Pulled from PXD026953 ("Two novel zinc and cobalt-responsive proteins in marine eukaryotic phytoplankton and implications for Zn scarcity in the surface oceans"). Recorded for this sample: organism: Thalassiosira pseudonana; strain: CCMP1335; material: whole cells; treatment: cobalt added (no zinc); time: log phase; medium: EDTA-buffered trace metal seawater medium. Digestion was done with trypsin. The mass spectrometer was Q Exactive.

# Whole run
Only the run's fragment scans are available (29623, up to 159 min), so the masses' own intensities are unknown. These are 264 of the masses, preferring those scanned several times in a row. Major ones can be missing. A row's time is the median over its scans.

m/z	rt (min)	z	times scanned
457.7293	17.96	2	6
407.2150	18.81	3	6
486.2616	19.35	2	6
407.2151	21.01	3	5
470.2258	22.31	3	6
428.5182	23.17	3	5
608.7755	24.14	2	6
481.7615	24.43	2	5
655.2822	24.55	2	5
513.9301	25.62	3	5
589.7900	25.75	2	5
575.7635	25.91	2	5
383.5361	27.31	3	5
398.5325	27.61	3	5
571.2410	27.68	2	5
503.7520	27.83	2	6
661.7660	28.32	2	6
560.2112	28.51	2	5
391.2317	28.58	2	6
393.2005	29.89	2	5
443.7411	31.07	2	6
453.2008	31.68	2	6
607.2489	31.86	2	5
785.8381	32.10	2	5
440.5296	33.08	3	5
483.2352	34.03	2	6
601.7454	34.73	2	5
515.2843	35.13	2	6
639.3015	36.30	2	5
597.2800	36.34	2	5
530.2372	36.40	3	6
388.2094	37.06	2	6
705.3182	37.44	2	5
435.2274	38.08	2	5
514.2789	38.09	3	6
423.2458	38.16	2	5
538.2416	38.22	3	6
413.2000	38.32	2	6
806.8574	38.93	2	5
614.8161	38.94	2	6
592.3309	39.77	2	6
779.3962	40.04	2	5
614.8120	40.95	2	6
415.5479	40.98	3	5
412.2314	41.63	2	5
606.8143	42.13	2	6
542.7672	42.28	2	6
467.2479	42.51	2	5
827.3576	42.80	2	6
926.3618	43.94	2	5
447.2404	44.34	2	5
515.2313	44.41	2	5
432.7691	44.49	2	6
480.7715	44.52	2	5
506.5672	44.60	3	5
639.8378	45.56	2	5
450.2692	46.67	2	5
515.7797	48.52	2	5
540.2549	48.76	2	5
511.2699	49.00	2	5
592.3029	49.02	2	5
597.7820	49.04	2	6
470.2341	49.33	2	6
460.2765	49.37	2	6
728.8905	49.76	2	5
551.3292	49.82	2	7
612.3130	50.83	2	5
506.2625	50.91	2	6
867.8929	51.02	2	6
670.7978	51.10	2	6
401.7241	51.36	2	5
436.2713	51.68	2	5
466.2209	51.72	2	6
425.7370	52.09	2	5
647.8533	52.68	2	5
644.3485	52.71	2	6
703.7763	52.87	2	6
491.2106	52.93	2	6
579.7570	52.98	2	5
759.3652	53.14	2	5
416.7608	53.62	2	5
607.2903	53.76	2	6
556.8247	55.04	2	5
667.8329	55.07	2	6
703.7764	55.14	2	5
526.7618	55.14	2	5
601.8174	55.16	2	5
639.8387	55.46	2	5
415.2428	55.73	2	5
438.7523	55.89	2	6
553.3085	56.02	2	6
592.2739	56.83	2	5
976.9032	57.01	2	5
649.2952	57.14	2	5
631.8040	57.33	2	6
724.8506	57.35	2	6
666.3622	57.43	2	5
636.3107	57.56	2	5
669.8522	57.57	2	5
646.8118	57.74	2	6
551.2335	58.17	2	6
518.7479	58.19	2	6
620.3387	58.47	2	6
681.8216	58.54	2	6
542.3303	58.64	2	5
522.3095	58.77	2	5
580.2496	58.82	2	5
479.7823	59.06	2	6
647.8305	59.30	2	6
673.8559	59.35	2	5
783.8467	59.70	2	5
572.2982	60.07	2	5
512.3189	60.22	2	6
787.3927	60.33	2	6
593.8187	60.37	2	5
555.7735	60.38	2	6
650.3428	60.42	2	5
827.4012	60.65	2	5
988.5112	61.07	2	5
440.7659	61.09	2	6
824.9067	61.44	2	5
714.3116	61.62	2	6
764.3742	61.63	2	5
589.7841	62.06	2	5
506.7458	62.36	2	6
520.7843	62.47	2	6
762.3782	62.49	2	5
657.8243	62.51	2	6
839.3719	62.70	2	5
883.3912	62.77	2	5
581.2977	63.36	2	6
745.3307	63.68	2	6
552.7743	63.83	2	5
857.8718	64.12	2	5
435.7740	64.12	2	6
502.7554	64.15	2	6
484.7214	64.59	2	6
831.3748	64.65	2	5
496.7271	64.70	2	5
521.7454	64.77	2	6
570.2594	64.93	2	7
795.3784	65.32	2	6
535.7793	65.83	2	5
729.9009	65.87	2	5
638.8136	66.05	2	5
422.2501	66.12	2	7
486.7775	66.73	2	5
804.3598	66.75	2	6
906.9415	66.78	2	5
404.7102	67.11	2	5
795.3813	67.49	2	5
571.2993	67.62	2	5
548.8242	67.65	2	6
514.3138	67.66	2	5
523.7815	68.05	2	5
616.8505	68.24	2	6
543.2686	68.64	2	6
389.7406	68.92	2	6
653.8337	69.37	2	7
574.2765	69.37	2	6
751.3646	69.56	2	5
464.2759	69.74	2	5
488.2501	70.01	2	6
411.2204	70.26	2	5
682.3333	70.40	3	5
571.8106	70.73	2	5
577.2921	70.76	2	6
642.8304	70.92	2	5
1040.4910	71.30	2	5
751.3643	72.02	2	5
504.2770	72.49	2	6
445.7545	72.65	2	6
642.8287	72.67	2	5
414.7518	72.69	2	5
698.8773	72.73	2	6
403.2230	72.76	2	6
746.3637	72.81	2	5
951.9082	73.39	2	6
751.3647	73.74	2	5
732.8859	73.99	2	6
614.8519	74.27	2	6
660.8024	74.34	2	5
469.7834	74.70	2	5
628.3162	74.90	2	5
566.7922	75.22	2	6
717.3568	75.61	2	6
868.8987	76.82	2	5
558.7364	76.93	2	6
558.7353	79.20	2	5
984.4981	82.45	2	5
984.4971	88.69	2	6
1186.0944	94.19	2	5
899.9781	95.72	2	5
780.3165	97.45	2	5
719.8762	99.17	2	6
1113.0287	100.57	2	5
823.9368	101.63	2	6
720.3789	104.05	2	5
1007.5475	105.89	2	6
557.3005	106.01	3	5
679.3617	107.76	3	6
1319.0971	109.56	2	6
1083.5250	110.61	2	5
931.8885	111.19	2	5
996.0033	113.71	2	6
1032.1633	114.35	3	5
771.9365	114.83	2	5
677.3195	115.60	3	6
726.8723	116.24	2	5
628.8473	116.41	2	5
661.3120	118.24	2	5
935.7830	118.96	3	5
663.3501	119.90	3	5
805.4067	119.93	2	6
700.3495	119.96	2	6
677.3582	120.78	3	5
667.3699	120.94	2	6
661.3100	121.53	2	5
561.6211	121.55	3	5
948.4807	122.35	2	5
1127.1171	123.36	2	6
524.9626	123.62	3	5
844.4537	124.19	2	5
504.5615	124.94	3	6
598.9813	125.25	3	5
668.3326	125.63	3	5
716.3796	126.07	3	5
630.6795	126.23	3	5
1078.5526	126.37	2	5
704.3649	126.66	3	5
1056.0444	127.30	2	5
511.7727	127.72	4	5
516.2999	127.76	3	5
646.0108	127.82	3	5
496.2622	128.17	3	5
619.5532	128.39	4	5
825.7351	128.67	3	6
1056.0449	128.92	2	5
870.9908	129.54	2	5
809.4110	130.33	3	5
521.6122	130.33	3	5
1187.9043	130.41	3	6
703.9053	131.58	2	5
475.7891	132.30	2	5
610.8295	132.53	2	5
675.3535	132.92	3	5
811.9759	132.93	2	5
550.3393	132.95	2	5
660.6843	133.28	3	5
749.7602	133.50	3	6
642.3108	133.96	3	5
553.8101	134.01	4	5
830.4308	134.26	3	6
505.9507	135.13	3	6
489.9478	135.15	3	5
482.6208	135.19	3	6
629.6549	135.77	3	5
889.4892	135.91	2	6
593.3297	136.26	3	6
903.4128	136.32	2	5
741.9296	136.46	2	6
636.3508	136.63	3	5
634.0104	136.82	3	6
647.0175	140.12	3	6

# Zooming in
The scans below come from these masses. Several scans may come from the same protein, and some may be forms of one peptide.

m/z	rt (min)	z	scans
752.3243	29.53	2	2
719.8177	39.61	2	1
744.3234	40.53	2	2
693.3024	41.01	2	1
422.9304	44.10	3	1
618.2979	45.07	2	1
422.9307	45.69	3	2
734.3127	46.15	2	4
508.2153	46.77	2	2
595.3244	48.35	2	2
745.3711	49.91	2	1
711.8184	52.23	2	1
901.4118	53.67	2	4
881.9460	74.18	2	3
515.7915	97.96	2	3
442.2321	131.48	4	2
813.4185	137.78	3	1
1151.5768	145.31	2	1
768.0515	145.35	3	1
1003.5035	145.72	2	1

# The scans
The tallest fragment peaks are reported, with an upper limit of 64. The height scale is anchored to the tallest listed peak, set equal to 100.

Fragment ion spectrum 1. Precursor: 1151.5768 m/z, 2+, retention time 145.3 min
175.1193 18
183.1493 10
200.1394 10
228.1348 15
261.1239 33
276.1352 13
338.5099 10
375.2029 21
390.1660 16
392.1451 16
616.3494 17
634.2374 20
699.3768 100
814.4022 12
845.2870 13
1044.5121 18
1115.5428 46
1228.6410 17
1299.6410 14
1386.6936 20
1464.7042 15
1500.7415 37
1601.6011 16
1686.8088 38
First choice: NLFQLWNSALATEDPDAVAAR
Est. probability: 99%
Could also be: none found
Assignments: 175.1193 = y1; 200.1394 = a2; 228.1348 = b2; 276.1352 = internal FQ; 375.2029 = b3; 616.3494 = b5; 699.3768 = y7; 814.4022 = y8; 1044.5121 = y10; 1115.5428 = y11; 1228.6410 = y12; 1299.6410 = y13; 1386.6936 = y14; 1500.7415 = y15; 1686.8088 = y16

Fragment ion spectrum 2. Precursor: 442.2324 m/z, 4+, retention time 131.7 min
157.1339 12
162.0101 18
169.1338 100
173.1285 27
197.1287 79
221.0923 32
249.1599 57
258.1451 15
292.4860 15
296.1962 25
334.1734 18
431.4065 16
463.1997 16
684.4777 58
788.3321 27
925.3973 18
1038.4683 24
First choice: LYGVPVVLHTDHC[+57.0215]QK
Est. probability: 90%
Could also be: none found
Assignments: 249.1599 = a2; 258.1451 = y2-17; 296.1962 = internal VPV; 334.1734 = b3; 463.1997 = y7^2; 788.3321 = y6; 925.3973 = y7; 1038.4683 = y8

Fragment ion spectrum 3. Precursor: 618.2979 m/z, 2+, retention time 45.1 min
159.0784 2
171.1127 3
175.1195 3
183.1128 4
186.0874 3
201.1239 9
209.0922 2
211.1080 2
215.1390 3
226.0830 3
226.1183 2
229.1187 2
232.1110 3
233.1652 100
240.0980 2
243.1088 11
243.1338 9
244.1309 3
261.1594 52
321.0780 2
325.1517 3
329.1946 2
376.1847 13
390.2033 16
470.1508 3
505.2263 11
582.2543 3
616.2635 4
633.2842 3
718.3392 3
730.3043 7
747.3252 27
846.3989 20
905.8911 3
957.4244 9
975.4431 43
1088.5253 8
First choice: FLEVNQEDNK
Est. probability: 99%
Could also be: none found
Assignments: 201.1239 = internal EV-28; 211.1080 = internal EV-18; 215.1390 = internal LE-28; 229.1187 = internal EV; 233.1652 = a2; 243.1088 = internal NQ; 243.1338 = internal LE; 244.1309 = y2-17; 261.1594 = b2; 376.1847 = y3; 390.2033 = b3; 505.2263 = y4; 616.2635 = y5-17; 633.2842 = y5; 730.3043 = y6-17; 747.3252 = y6; 846.3989 = y7; 957.4244 = b8-18; 975.4431 = b8; 1088.5253 = y9

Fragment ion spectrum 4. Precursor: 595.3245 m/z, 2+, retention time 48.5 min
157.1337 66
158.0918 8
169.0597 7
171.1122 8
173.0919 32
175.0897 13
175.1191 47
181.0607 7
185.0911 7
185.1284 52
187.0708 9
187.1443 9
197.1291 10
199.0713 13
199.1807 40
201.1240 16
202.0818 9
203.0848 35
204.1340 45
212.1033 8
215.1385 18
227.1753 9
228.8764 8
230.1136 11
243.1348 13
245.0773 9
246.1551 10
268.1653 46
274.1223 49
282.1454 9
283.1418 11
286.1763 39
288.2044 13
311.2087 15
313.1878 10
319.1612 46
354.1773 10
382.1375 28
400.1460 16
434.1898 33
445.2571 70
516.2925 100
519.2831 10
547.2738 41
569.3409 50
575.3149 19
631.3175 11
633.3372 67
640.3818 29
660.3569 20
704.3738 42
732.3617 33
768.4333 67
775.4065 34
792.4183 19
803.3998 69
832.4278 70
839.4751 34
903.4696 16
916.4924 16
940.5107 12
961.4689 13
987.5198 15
First choice: ALTAGAAPTM[+15.9949]LR isolated at M+1
Est. probability: 90%
Could also be: ALTAGAAP[+15.9949]TMLR isolated at M+1, 10%
The peaks do not settle the modification site.
Assignments (top candidate): 157.1337 = a2; 158.0918 = y1-17; 175.1191 = y1; 185.1284 = b2; 212.1033 = internal TAG-18; 230.1136 = internal TAG; 268.1653 = b3-18; 286.1763 = b3; 288.2044 = y2; 569.3409 = y5-64; 633.3372 = y5; 704.3738 = y6; 768.4333 = y8-64; 775.4065 = y7; 832.4278 = y8; 839.4751 = y9-64; 903.4696 = y9

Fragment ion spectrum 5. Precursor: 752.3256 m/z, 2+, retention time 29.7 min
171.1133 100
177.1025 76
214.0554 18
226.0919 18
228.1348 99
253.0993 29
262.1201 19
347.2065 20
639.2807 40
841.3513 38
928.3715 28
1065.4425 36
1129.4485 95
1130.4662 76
First choice: AVGFGGSSSDSGNSM[+15.9949]K
Est. probability: 90%
Could also be: none found
Assignments: 171.1133 = b2; 228.1348 = b3; 262.1201 = internal GFG; 639.2807 = y6; 928.3715 = y9; 1065.4425 = y12-64; 1129.4485 = y12

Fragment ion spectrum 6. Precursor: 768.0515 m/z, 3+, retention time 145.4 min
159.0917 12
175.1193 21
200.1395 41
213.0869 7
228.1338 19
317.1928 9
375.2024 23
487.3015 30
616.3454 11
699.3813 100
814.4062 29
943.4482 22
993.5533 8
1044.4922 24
Same neutral mass as scan 1, in a different charge state and at about the same time. Shared peaks include that scan's b2, b3, b5, y1, y7, y8 and y10.
First choice: NLFQLWNSALATEDPDAVAAR
Est. probability: 99%
Could also be: none found
Assignments: 159.0917 = imm W; 175.1193 = y1; 200.1395 = a2; 213.0869 = internal DP; 228.1338 = b2; 317.1928 = y3; 375.2024 = b3; 487.3015 = y5; 616.3454 = b5; 699.3813 = y7; 814.4062 = y8; 943.4482 = y9; 1044.4922 = y10

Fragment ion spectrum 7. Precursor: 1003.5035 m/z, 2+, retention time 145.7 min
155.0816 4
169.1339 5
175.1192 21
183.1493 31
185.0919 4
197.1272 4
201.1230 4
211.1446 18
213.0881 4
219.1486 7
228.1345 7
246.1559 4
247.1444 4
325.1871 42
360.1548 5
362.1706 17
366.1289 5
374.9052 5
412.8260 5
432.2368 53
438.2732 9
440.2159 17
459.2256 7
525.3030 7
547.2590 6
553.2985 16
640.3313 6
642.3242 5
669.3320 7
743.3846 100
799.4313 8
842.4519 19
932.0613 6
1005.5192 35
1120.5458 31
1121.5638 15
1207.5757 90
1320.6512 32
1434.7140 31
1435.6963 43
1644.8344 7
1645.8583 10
First choice: VFDPLNLSDYVPVDWAR
Est. probability: 99%
Could also be: none found
Assignments: 169.1339 = internal VP-28; 175.1192 = y1; 183.1493 = internal PL-28; 185.0919 = internal DP-28; 197.1272 = internal VP; 201.1230 = internal LS; 211.1446 = internal PL; 213.0881 = internal DP; 219.1486 = a2; 228.1345 = internal LN; 246.1559 = y2; 247.1444 = b2; 325.1871 = internal PLN; 360.1548 = internal FDP; 362.1706 = b3; 366.1289 = internal SDY; 432.2368 = y3; 438.2732 = internal PLNL; 440.2159 = internal DPLN; 459.2256 = b4; 525.3030 = internal PLNLS; 547.2590 = y4; 640.3313 = internal PLNLSD; 669.3320 = b6-17; 743.3846 = y6; 799.4313 = b7; 842.4519 = y7; 1005.5192 = y8; 1120.5458 = y9; 1207.5757 = y10; 1320.6512 = y11; 1434.7140 = y12; 1644.8344 = y14

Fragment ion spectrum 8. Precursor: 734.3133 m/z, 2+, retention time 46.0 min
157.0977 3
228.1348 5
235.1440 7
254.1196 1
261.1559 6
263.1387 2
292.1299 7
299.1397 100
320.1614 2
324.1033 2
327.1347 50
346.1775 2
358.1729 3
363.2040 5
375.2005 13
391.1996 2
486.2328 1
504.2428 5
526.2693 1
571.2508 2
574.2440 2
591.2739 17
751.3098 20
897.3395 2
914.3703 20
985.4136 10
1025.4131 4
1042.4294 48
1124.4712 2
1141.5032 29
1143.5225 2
First choice: YYVGAYC[+57.0215]SENGGK
Est. probability: 99%
Could also be: none found
Assignments: 157.0977 = internal VG; 228.1348 = internal VGA; 235.1440 = internal YV-28; 261.1559 = y3; 263.1387 = internal YV; 292.1299 = internal GAY; 299.1397 = a2; 320.1614 = internal YVG; 324.1033 = internal YC[+57.0215]; 327.1347 = b2; 358.1729 = y4-17; 375.2005 = y4; 391.1996 = internal YVGA; 486.2328 = y5-18; 504.2428 = y5; 571.2508 = y11^2; 574.2440 = y6-17; 591.2739 = y6; 751.3098 = y7; 897.3395 = y8-17; 914.3703 = y8; 985.4136 = y9; 1025.4131 = y10-17; 1042.4294 = y10; 1124.4712 = y11-17; 1141.5032 = y11

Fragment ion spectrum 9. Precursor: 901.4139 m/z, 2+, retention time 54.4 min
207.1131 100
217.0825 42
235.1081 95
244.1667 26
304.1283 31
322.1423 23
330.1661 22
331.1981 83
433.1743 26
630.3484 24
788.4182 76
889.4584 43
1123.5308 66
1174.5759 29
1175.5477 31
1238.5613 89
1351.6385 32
First choice: YASELDSM[+15.9949]TGTGIESPK
Est. probability: 99%
Could also be: none found
Assignments: 207.1131 = a2; 217.0825 = internal SE; 235.1081 = b2; 244.1667 = y2; 304.1283 = b3-18; 322.1423 = b3; 330.1661 = internal SEL; 331.1981 = y3; 433.1743 = b4-18; 630.3484 = y6; 788.4182 = y8; 889.4584 = y9; 1123.5308 = y11; 1238.5613 = y12; 1351.6385 = y13

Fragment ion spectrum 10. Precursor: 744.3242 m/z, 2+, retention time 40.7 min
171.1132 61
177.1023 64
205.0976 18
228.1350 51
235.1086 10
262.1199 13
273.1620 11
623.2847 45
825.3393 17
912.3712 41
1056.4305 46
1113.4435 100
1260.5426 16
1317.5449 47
Relative to scan 5, the neutral mass is about 16.00 Da lighter. The peaks in common include that scan's b2 and b3. Moved by the same mass: that scan's y6 to 623.2847, y9 to 912.3712, y12 to 1113.4435.
First choice: AVGFGGSSSDSGNSMK
Est. probability: 90%
Could also be: none found
Assignments: 171.1132 = b2; 177.1023 = internal GF-28; 205.0976 = internal GF; 228.1350 = b3; 262.1199 = internal GFG; 623.2847 = y6; 825.3393 = y8; 912.3712 = y9; 1056.4305 = y11; 1113.4435 = y12; 1317.5449 = y14

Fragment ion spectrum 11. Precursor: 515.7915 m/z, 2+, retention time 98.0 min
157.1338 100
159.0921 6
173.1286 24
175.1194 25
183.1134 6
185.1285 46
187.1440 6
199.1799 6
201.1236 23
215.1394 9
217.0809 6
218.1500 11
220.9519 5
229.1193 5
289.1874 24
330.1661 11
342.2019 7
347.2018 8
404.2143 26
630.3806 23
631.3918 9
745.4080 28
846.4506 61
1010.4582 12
First choice: ALTDLLDAAK
Est. probability: 99%
Could also be: none found
Assignments: 157.1338 = a2; 185.1285 = b2; 187.1440 = internal LT-28; 201.1236 = y2-17; 215.1394 = internal LT; 217.0809 = internal TD; 218.1500 = y2; 229.1193 = internal DL; 289.1874 = y3; 330.1661 = internal LTD; 342.2019 = internal DLL; 404.2143 = y4; 630.3806 = y6; 745.4080 = y7; 846.4506 = y8

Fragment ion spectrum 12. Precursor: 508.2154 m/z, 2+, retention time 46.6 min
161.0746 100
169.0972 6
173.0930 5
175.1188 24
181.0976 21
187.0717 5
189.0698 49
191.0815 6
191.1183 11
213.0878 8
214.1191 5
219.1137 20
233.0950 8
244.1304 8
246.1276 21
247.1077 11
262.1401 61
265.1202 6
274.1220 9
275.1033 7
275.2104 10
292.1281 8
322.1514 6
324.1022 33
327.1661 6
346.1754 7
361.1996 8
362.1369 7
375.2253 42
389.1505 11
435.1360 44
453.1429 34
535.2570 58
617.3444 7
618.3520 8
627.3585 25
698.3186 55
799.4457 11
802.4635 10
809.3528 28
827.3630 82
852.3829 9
First choice: GMEYC[+57.0215]IDK
Est. probability: 99%
Could also be: none found
Assignments: 161.0746 = a2; 189.0698 = b2; 244.1304 = y2-18; 246.1276 = internal C[+57.0215]I-28; 262.1401 = y2; 274.1220 = internal C[+57.0215]I; 324.1022 = internal YC[+57.0215]; 375.2253 = y3; 389.1505 = internal C[+57.0215]ID; 435.1360 = internal EYC[+57.0215]-18; 453.1429 = internal EYC[+57.0215]; 535.2570 = y4; 698.3186 = y5; 809.3528 = y6-18; 827.3630 = y6

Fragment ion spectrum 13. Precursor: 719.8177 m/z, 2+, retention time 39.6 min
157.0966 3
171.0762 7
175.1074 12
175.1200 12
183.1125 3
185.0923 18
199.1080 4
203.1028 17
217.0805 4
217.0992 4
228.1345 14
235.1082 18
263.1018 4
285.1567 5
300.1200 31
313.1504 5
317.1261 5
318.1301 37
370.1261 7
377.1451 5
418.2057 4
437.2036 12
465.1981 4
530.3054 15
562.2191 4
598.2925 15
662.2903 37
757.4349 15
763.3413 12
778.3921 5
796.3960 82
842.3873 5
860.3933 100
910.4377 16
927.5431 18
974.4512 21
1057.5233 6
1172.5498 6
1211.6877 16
First choice: TTDFNPTPM[+15.9949]NER
Est. probability: 99%
Could also be: none found
Assignments: 175.1074 = a2; 175.1200 = y1; 185.0923 = b2-18; 199.1080 = internal PT; 203.1028 = b2; 217.0805 = internal TD; 235.1082 = internal DF-28; 263.1018 = internal DF; 300.1200 = b3-18; 313.1504 = internal NPT; 318.1301 = b3; 377.1451 = internal DFN; 418.2057 = y3; 437.2036 = a4; 465.1981 = b4; 562.2191 = b5-17; 598.2925 = y5-64; 662.2903 = y5; 763.3413 = y6; 796.3960 = y7-64; 842.3873 = y7-18; 860.3933 = y7; 910.4377 = y8-64

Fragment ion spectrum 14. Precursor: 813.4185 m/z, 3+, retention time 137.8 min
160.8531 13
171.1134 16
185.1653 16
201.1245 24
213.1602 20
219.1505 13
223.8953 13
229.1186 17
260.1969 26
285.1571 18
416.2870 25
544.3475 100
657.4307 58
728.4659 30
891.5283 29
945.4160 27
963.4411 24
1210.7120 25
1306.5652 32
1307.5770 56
First choice: FVFHGGSGSSVEDIQYAIGAGVIK
Est. probability: 90%
Could also be: none found
Assignments: 171.1134 = internal IG; 185.1653 = internal VI-28; 201.1245 = internal VE-28; 213.1602 = internal VI; 219.1505 = a2; 229.1186 = internal VE; 260.1969 = y2; 285.1571 = internal GAGV; 416.2870 = y4; 544.3475 = y6; 657.4307 = y7; 728.4659 = y8; 891.5283 = y9; 945.4160 = b10-18; 963.4411 = b10; 1306.5652 = b13

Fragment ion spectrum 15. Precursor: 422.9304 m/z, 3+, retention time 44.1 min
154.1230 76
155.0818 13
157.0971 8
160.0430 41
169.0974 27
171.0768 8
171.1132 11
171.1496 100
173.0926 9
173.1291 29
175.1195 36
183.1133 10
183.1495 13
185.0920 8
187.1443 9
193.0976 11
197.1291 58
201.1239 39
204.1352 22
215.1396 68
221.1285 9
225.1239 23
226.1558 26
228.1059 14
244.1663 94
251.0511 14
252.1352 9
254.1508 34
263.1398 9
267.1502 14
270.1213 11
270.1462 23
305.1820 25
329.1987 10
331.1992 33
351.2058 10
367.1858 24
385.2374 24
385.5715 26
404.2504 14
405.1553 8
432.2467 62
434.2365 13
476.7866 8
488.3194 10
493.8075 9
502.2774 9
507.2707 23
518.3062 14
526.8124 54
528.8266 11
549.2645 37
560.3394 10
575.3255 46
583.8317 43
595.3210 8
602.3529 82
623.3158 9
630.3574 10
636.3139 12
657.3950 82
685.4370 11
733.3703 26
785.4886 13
First choice: LPATVKPGVVTGK
Est. probability: 90%
Could also be: none found
Assignments: 183.1495 = a2; 204.1352 = y2; 305.1820 = y3; 329.1987 = y7^2; 385.2374 = y12^3; 385.5715 = y12^3+i; 404.2504 = y4; 528.8266 = y11^2; 560.3394 = y6; 657.3950 = y7; 785.4886 = y8

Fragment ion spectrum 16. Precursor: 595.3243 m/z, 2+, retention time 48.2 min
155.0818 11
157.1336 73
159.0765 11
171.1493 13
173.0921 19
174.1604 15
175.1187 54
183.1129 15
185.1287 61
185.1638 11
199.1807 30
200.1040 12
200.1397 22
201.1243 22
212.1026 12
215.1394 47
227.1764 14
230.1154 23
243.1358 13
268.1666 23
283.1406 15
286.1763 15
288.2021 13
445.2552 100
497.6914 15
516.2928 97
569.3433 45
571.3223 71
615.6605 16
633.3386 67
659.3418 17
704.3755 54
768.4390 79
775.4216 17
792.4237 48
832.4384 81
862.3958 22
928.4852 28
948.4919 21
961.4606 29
First choice: ALTAGAAPTM[+15.9949]LR isolated at M+1
Est. probability: 90%
Could also be: ALTAGAAP[+15.9949]TMLR isolated at M+1, 5%
The peaks do not settle the modification site.
Assignments (top candidate): 157.1336 = a2; 175.1187 = y1; 185.1287 = b2; 200.1040 = internal AGA; 212.1026 = internal TAG-18; 230.1154 = internal TAG; 268.1666 = b3-18; 286.1763 = b3; 288.2021 = y2; 569.3433 = y5-64; 633.3386 = y5; 704.3755 = y6; 768.4390 = y8-64; 832.4384 = y8

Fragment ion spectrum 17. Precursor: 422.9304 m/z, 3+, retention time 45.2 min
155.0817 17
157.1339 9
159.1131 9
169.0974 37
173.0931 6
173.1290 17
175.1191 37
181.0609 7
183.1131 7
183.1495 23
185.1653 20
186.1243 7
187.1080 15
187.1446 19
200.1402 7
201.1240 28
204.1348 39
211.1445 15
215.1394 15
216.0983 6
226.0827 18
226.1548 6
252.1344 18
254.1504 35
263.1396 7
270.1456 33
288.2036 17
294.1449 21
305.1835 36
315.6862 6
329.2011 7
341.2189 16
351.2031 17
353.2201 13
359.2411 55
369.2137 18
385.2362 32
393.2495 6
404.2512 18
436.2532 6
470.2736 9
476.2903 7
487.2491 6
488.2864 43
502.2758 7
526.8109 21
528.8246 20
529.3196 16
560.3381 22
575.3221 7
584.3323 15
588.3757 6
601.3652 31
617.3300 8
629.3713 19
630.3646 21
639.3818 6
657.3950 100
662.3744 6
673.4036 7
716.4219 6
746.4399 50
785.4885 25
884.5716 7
Same precursor as scan 15. The peaks in common include that scan's y3, y4, y6, y7, y7^2, y8, y11^2 and y12^3.
First choice: LPATVKPGVVTGK
Est. probability: 99%
Could also be: none found
Assignments: 183.1495 = a2; 186.1243 = y2-18; 187.1080 = y2-17; 204.1348 = y2; 211.1445 = b2; 252.1344 = internal PAT-18; 254.1504 = internal PGV; 270.1456 = internal PAT; 305.1835 = y3; 329.2011 = y7^2; 353.2201 = internal PGVV; 369.2137 = internal PATV; 385.2362 = y12^3; 393.2495 = y8^2; 404.2512 = y4; 528.8246 = y11^2; 560.3381 = y6; 639.3818 = y7-18; 657.3950 = y7; 785.4885 = y8

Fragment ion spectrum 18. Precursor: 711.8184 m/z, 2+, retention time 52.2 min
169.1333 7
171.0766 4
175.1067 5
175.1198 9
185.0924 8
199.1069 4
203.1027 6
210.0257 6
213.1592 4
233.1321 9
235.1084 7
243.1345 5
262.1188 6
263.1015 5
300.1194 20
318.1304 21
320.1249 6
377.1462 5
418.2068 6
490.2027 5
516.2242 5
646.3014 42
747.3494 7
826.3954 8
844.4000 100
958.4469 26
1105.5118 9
Relative to scan 13, the neutral mass is about 16.00 Da lighter. Shared peaks include that scan's b2, b3, y1 and y3. Moved by the same mass: scan 13's y5 to 646.3014, y6 to 747.3494, y7 to 844.4000.
First choice: TTDFNPTPMNER
Est. probability: 99%
Could also be: none found
Assignments: 175.1067 = a2; 175.1198 = y1; 185.0924 = b2-18; 199.1069 = internal PT; 203.1027 = b2; 235.1084 = internal DF-28; 262.1188 = internal FN; 263.1015 = internal DF; 300.1194 = b3-18; 318.1304 = b3; 377.1462 = internal DFN; 418.2068 = y3; 646.3014 = y5; 747.3494 = y6; 826.3954 = y7-18; 844.4000 = y7; 958.4469 = y8; 1105.5118 = y9

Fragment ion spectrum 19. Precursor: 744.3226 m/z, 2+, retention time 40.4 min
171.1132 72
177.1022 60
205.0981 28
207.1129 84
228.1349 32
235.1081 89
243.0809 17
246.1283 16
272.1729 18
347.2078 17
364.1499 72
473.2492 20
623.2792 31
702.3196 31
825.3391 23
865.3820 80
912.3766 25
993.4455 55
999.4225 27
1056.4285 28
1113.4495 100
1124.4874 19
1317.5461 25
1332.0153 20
The same precursor as scan 10 and at about the same time. The peaks in common include that scan's b2, b3, y6, y8, y9, y11, y12 and y14.
First choice: AVGFGGSSSDSGNSMK
Est. probability: 99%
Could also be: none found
Assignments: 171.1132 = b2; 177.1022 = internal GF-28; 205.0981 = internal GF; 228.1349 = b3; 623.2792 = y6; 825.3391 = y8; 865.3820 = b10; 912.3766 = y9; 999.4225 = y10; 1056.4285 = y11; 1113.4495 = y12; 1317.5461 = y14

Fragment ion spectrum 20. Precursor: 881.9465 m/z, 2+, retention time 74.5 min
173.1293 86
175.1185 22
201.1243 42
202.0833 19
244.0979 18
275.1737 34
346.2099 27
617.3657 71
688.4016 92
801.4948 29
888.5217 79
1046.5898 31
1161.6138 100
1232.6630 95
First choice: SLSNEADSASIAGTIAGAK
Est. probability: 99%
Could also be: none found
Assignments: 173.1293 = a2; 201.1243 = b2; 202.0833 = internal SN; 275.1737 = y3; 346.2099 = y4; 617.3657 = y7; 688.4016 = y8; 801.4948 = y9; 888.5217 = y10; 1046.5898 = y12; 1161.6138 = y13; 1232.6630 = y14

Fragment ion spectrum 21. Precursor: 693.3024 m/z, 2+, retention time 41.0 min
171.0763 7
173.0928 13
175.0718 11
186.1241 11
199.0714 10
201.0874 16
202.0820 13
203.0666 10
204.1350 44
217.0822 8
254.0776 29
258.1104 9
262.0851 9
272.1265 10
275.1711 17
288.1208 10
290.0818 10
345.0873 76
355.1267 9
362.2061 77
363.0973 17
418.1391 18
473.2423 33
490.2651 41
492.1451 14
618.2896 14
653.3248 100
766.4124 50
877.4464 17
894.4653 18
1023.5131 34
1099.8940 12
First choice: DSC[+57.0215]EQLYQSAGK
Est. probability: 99%
Could also be: none found
Assignments: 175.0718 = a2; 186.1241 = y2-18; 203.0666 = b2; 204.1350 = y2; 258.1104 = internal EQ; 262.0851 = internal C[+57.0215]E-28; 275.1711 = y3; 290.0818 = internal C[+57.0215]E; 345.0873 = b3-18; 362.2061 = y4; 363.0973 = b3; 418.1391 = internal C[+57.0215]EQ; 473.2423 = y5-17; 490.2651 = y5; 492.1451 = b4; 653.3248 = y6; 766.4124 = y7; 877.4464 = y8-17; 894.4653 = y8; 1023.5131 = y9

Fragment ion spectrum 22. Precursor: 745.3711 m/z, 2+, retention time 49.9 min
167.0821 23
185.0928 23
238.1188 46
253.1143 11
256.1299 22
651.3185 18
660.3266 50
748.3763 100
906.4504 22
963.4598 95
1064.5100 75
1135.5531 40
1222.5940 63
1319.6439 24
First choice: GIPSATGGTPSNFQR
Est. probability: 99%
Could also be: none found
Assignments: 167.0821 = internal PS-18; 185.0928 = internal PS; 238.1188 = internal PSA-18; 256.1299 = internal PSA; 651.3185 = y5; 660.3266 = y13^2; 748.3763 = y6; 906.4504 = y8; 963.4598 = y9; 1064.5100 = y10; 1135.5531 = y11; 1222.5940 = y12; 1319.6439 = y13

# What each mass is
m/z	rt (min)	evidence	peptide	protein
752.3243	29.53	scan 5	AVGFGGSSSDSGNSM[+15.9949]K	Membrane insertase YidC/Oxa/ALB C-terminal domain-containing protein (B8C1R9)
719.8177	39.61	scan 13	TTDFNPTPM[+15.9949]NER	Membrane insertase YidC/Oxa/ALB C-terminal domain-containing protein (B8C1R9)
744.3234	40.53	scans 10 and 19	AVGFGGSSSDSGNSMK	Membrane insertase YidC/Oxa/ALB C-terminal domain-containing protein (B8C1R9)
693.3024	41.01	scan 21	DSC[+57.0215]EQLYQSAGK	a variant or close relative of Uncharacterized protein (B8CBQ9)
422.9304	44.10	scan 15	LPATVKPGVVTGK	fructose-bisphosphate aldolase (B8C0L7)
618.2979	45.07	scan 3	FLEVNQEDNK	RS1
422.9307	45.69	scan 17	LPATVKPGVVTGK	fructose-bisphosphate aldolase (B8C0L7)
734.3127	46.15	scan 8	YYVGAYC[+57.0215]SENGGK	Uncharacterized protein (B8CBQ9)
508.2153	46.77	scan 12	GMEYC[+57.0215]IDK	Uncharacterized protein (B8CBQ9)
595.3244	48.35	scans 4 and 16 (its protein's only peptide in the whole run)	ALTAGAAPTM[+15.9949]LR isolated at M+1 (site uncertain)	Uncharacterized protein (B8C1M5) (rests on one peptide)
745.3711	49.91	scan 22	GIPSATGGTPSNFQR	MSP domain-containing protein (B8BSB8)
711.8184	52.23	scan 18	TTDFNPTPMNER	Membrane insertase YidC/Oxa/ALB C-terminal domain-containing protein (B8C1R9)
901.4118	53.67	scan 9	YASELDSM[+15.9949]TGTGIESPK	Uncharacterized protein (B8C770)
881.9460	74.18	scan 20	SLSNEADSASIAGTIAGAK	fructose-bisphosphate aldolase (B8C0L7)
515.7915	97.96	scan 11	ALTDLLDAAK	fructose-bisphosphate aldolase (B8C0L7)
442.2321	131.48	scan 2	LYGVPVVLHTDHC[+57.0215]QK	fructose-bisphosphate aldolase (B8C0L7)
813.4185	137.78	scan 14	FVFHGGSGSSVEDIQYAIGAGVIK	fructose-bisphosphate aldolase (B8C0L7)
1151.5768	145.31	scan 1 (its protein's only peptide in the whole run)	NLFQLWNSALATEDPDAVAAR	Calcium/calmodulin-dependent protein kinase II association-domain domain-containing protein (B8CCH0) (rests on one peptide)
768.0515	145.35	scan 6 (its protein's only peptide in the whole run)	NLFQLWNSALATEDPDAVAAR	Calcium/calmodulin-dependent protein kinase II association-domain domain-containing protein (B8CCH0) (rests on one peptide)
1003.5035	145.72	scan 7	VFDPLNLSDYVPVDWAR	Uncharacterized protein (B8C770)

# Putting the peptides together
- Scans 2, 11, 14, 15, 17 and 20: 5 peptides of fructose-bisphosphate aldolase (THAPSDRAFT_270396, B8C0L7, Thalassiosira pseudonana). These scans cover residues 43-65, 112-130, 138-152 and 302-325 of its 400 residues.
- Scans 5, 10, 13, 18 and 19: 2 peptides of Membrane insertase YidC/Oxa/ALB C-terminal domain-containing protein (THAPSDRAFT_22546, B8C1R9, Thalassiosira pseudonana). These scans cover residues 376-403 of its 446 residues.
- Scans 7 and 9: 2 peptides of Uncharacterized protein (THAPSDRAFT_23808, B8C770, Thalassiosira pseudonana). These scans cover residues 30-63 of its 194 residues.
- Scans 8, 12 and 21: 3 peptides of Uncharacterized protein (THAPSDRAFT_24711, B8CBQ9, Thalassiosira pseudonana) or of its close relatives.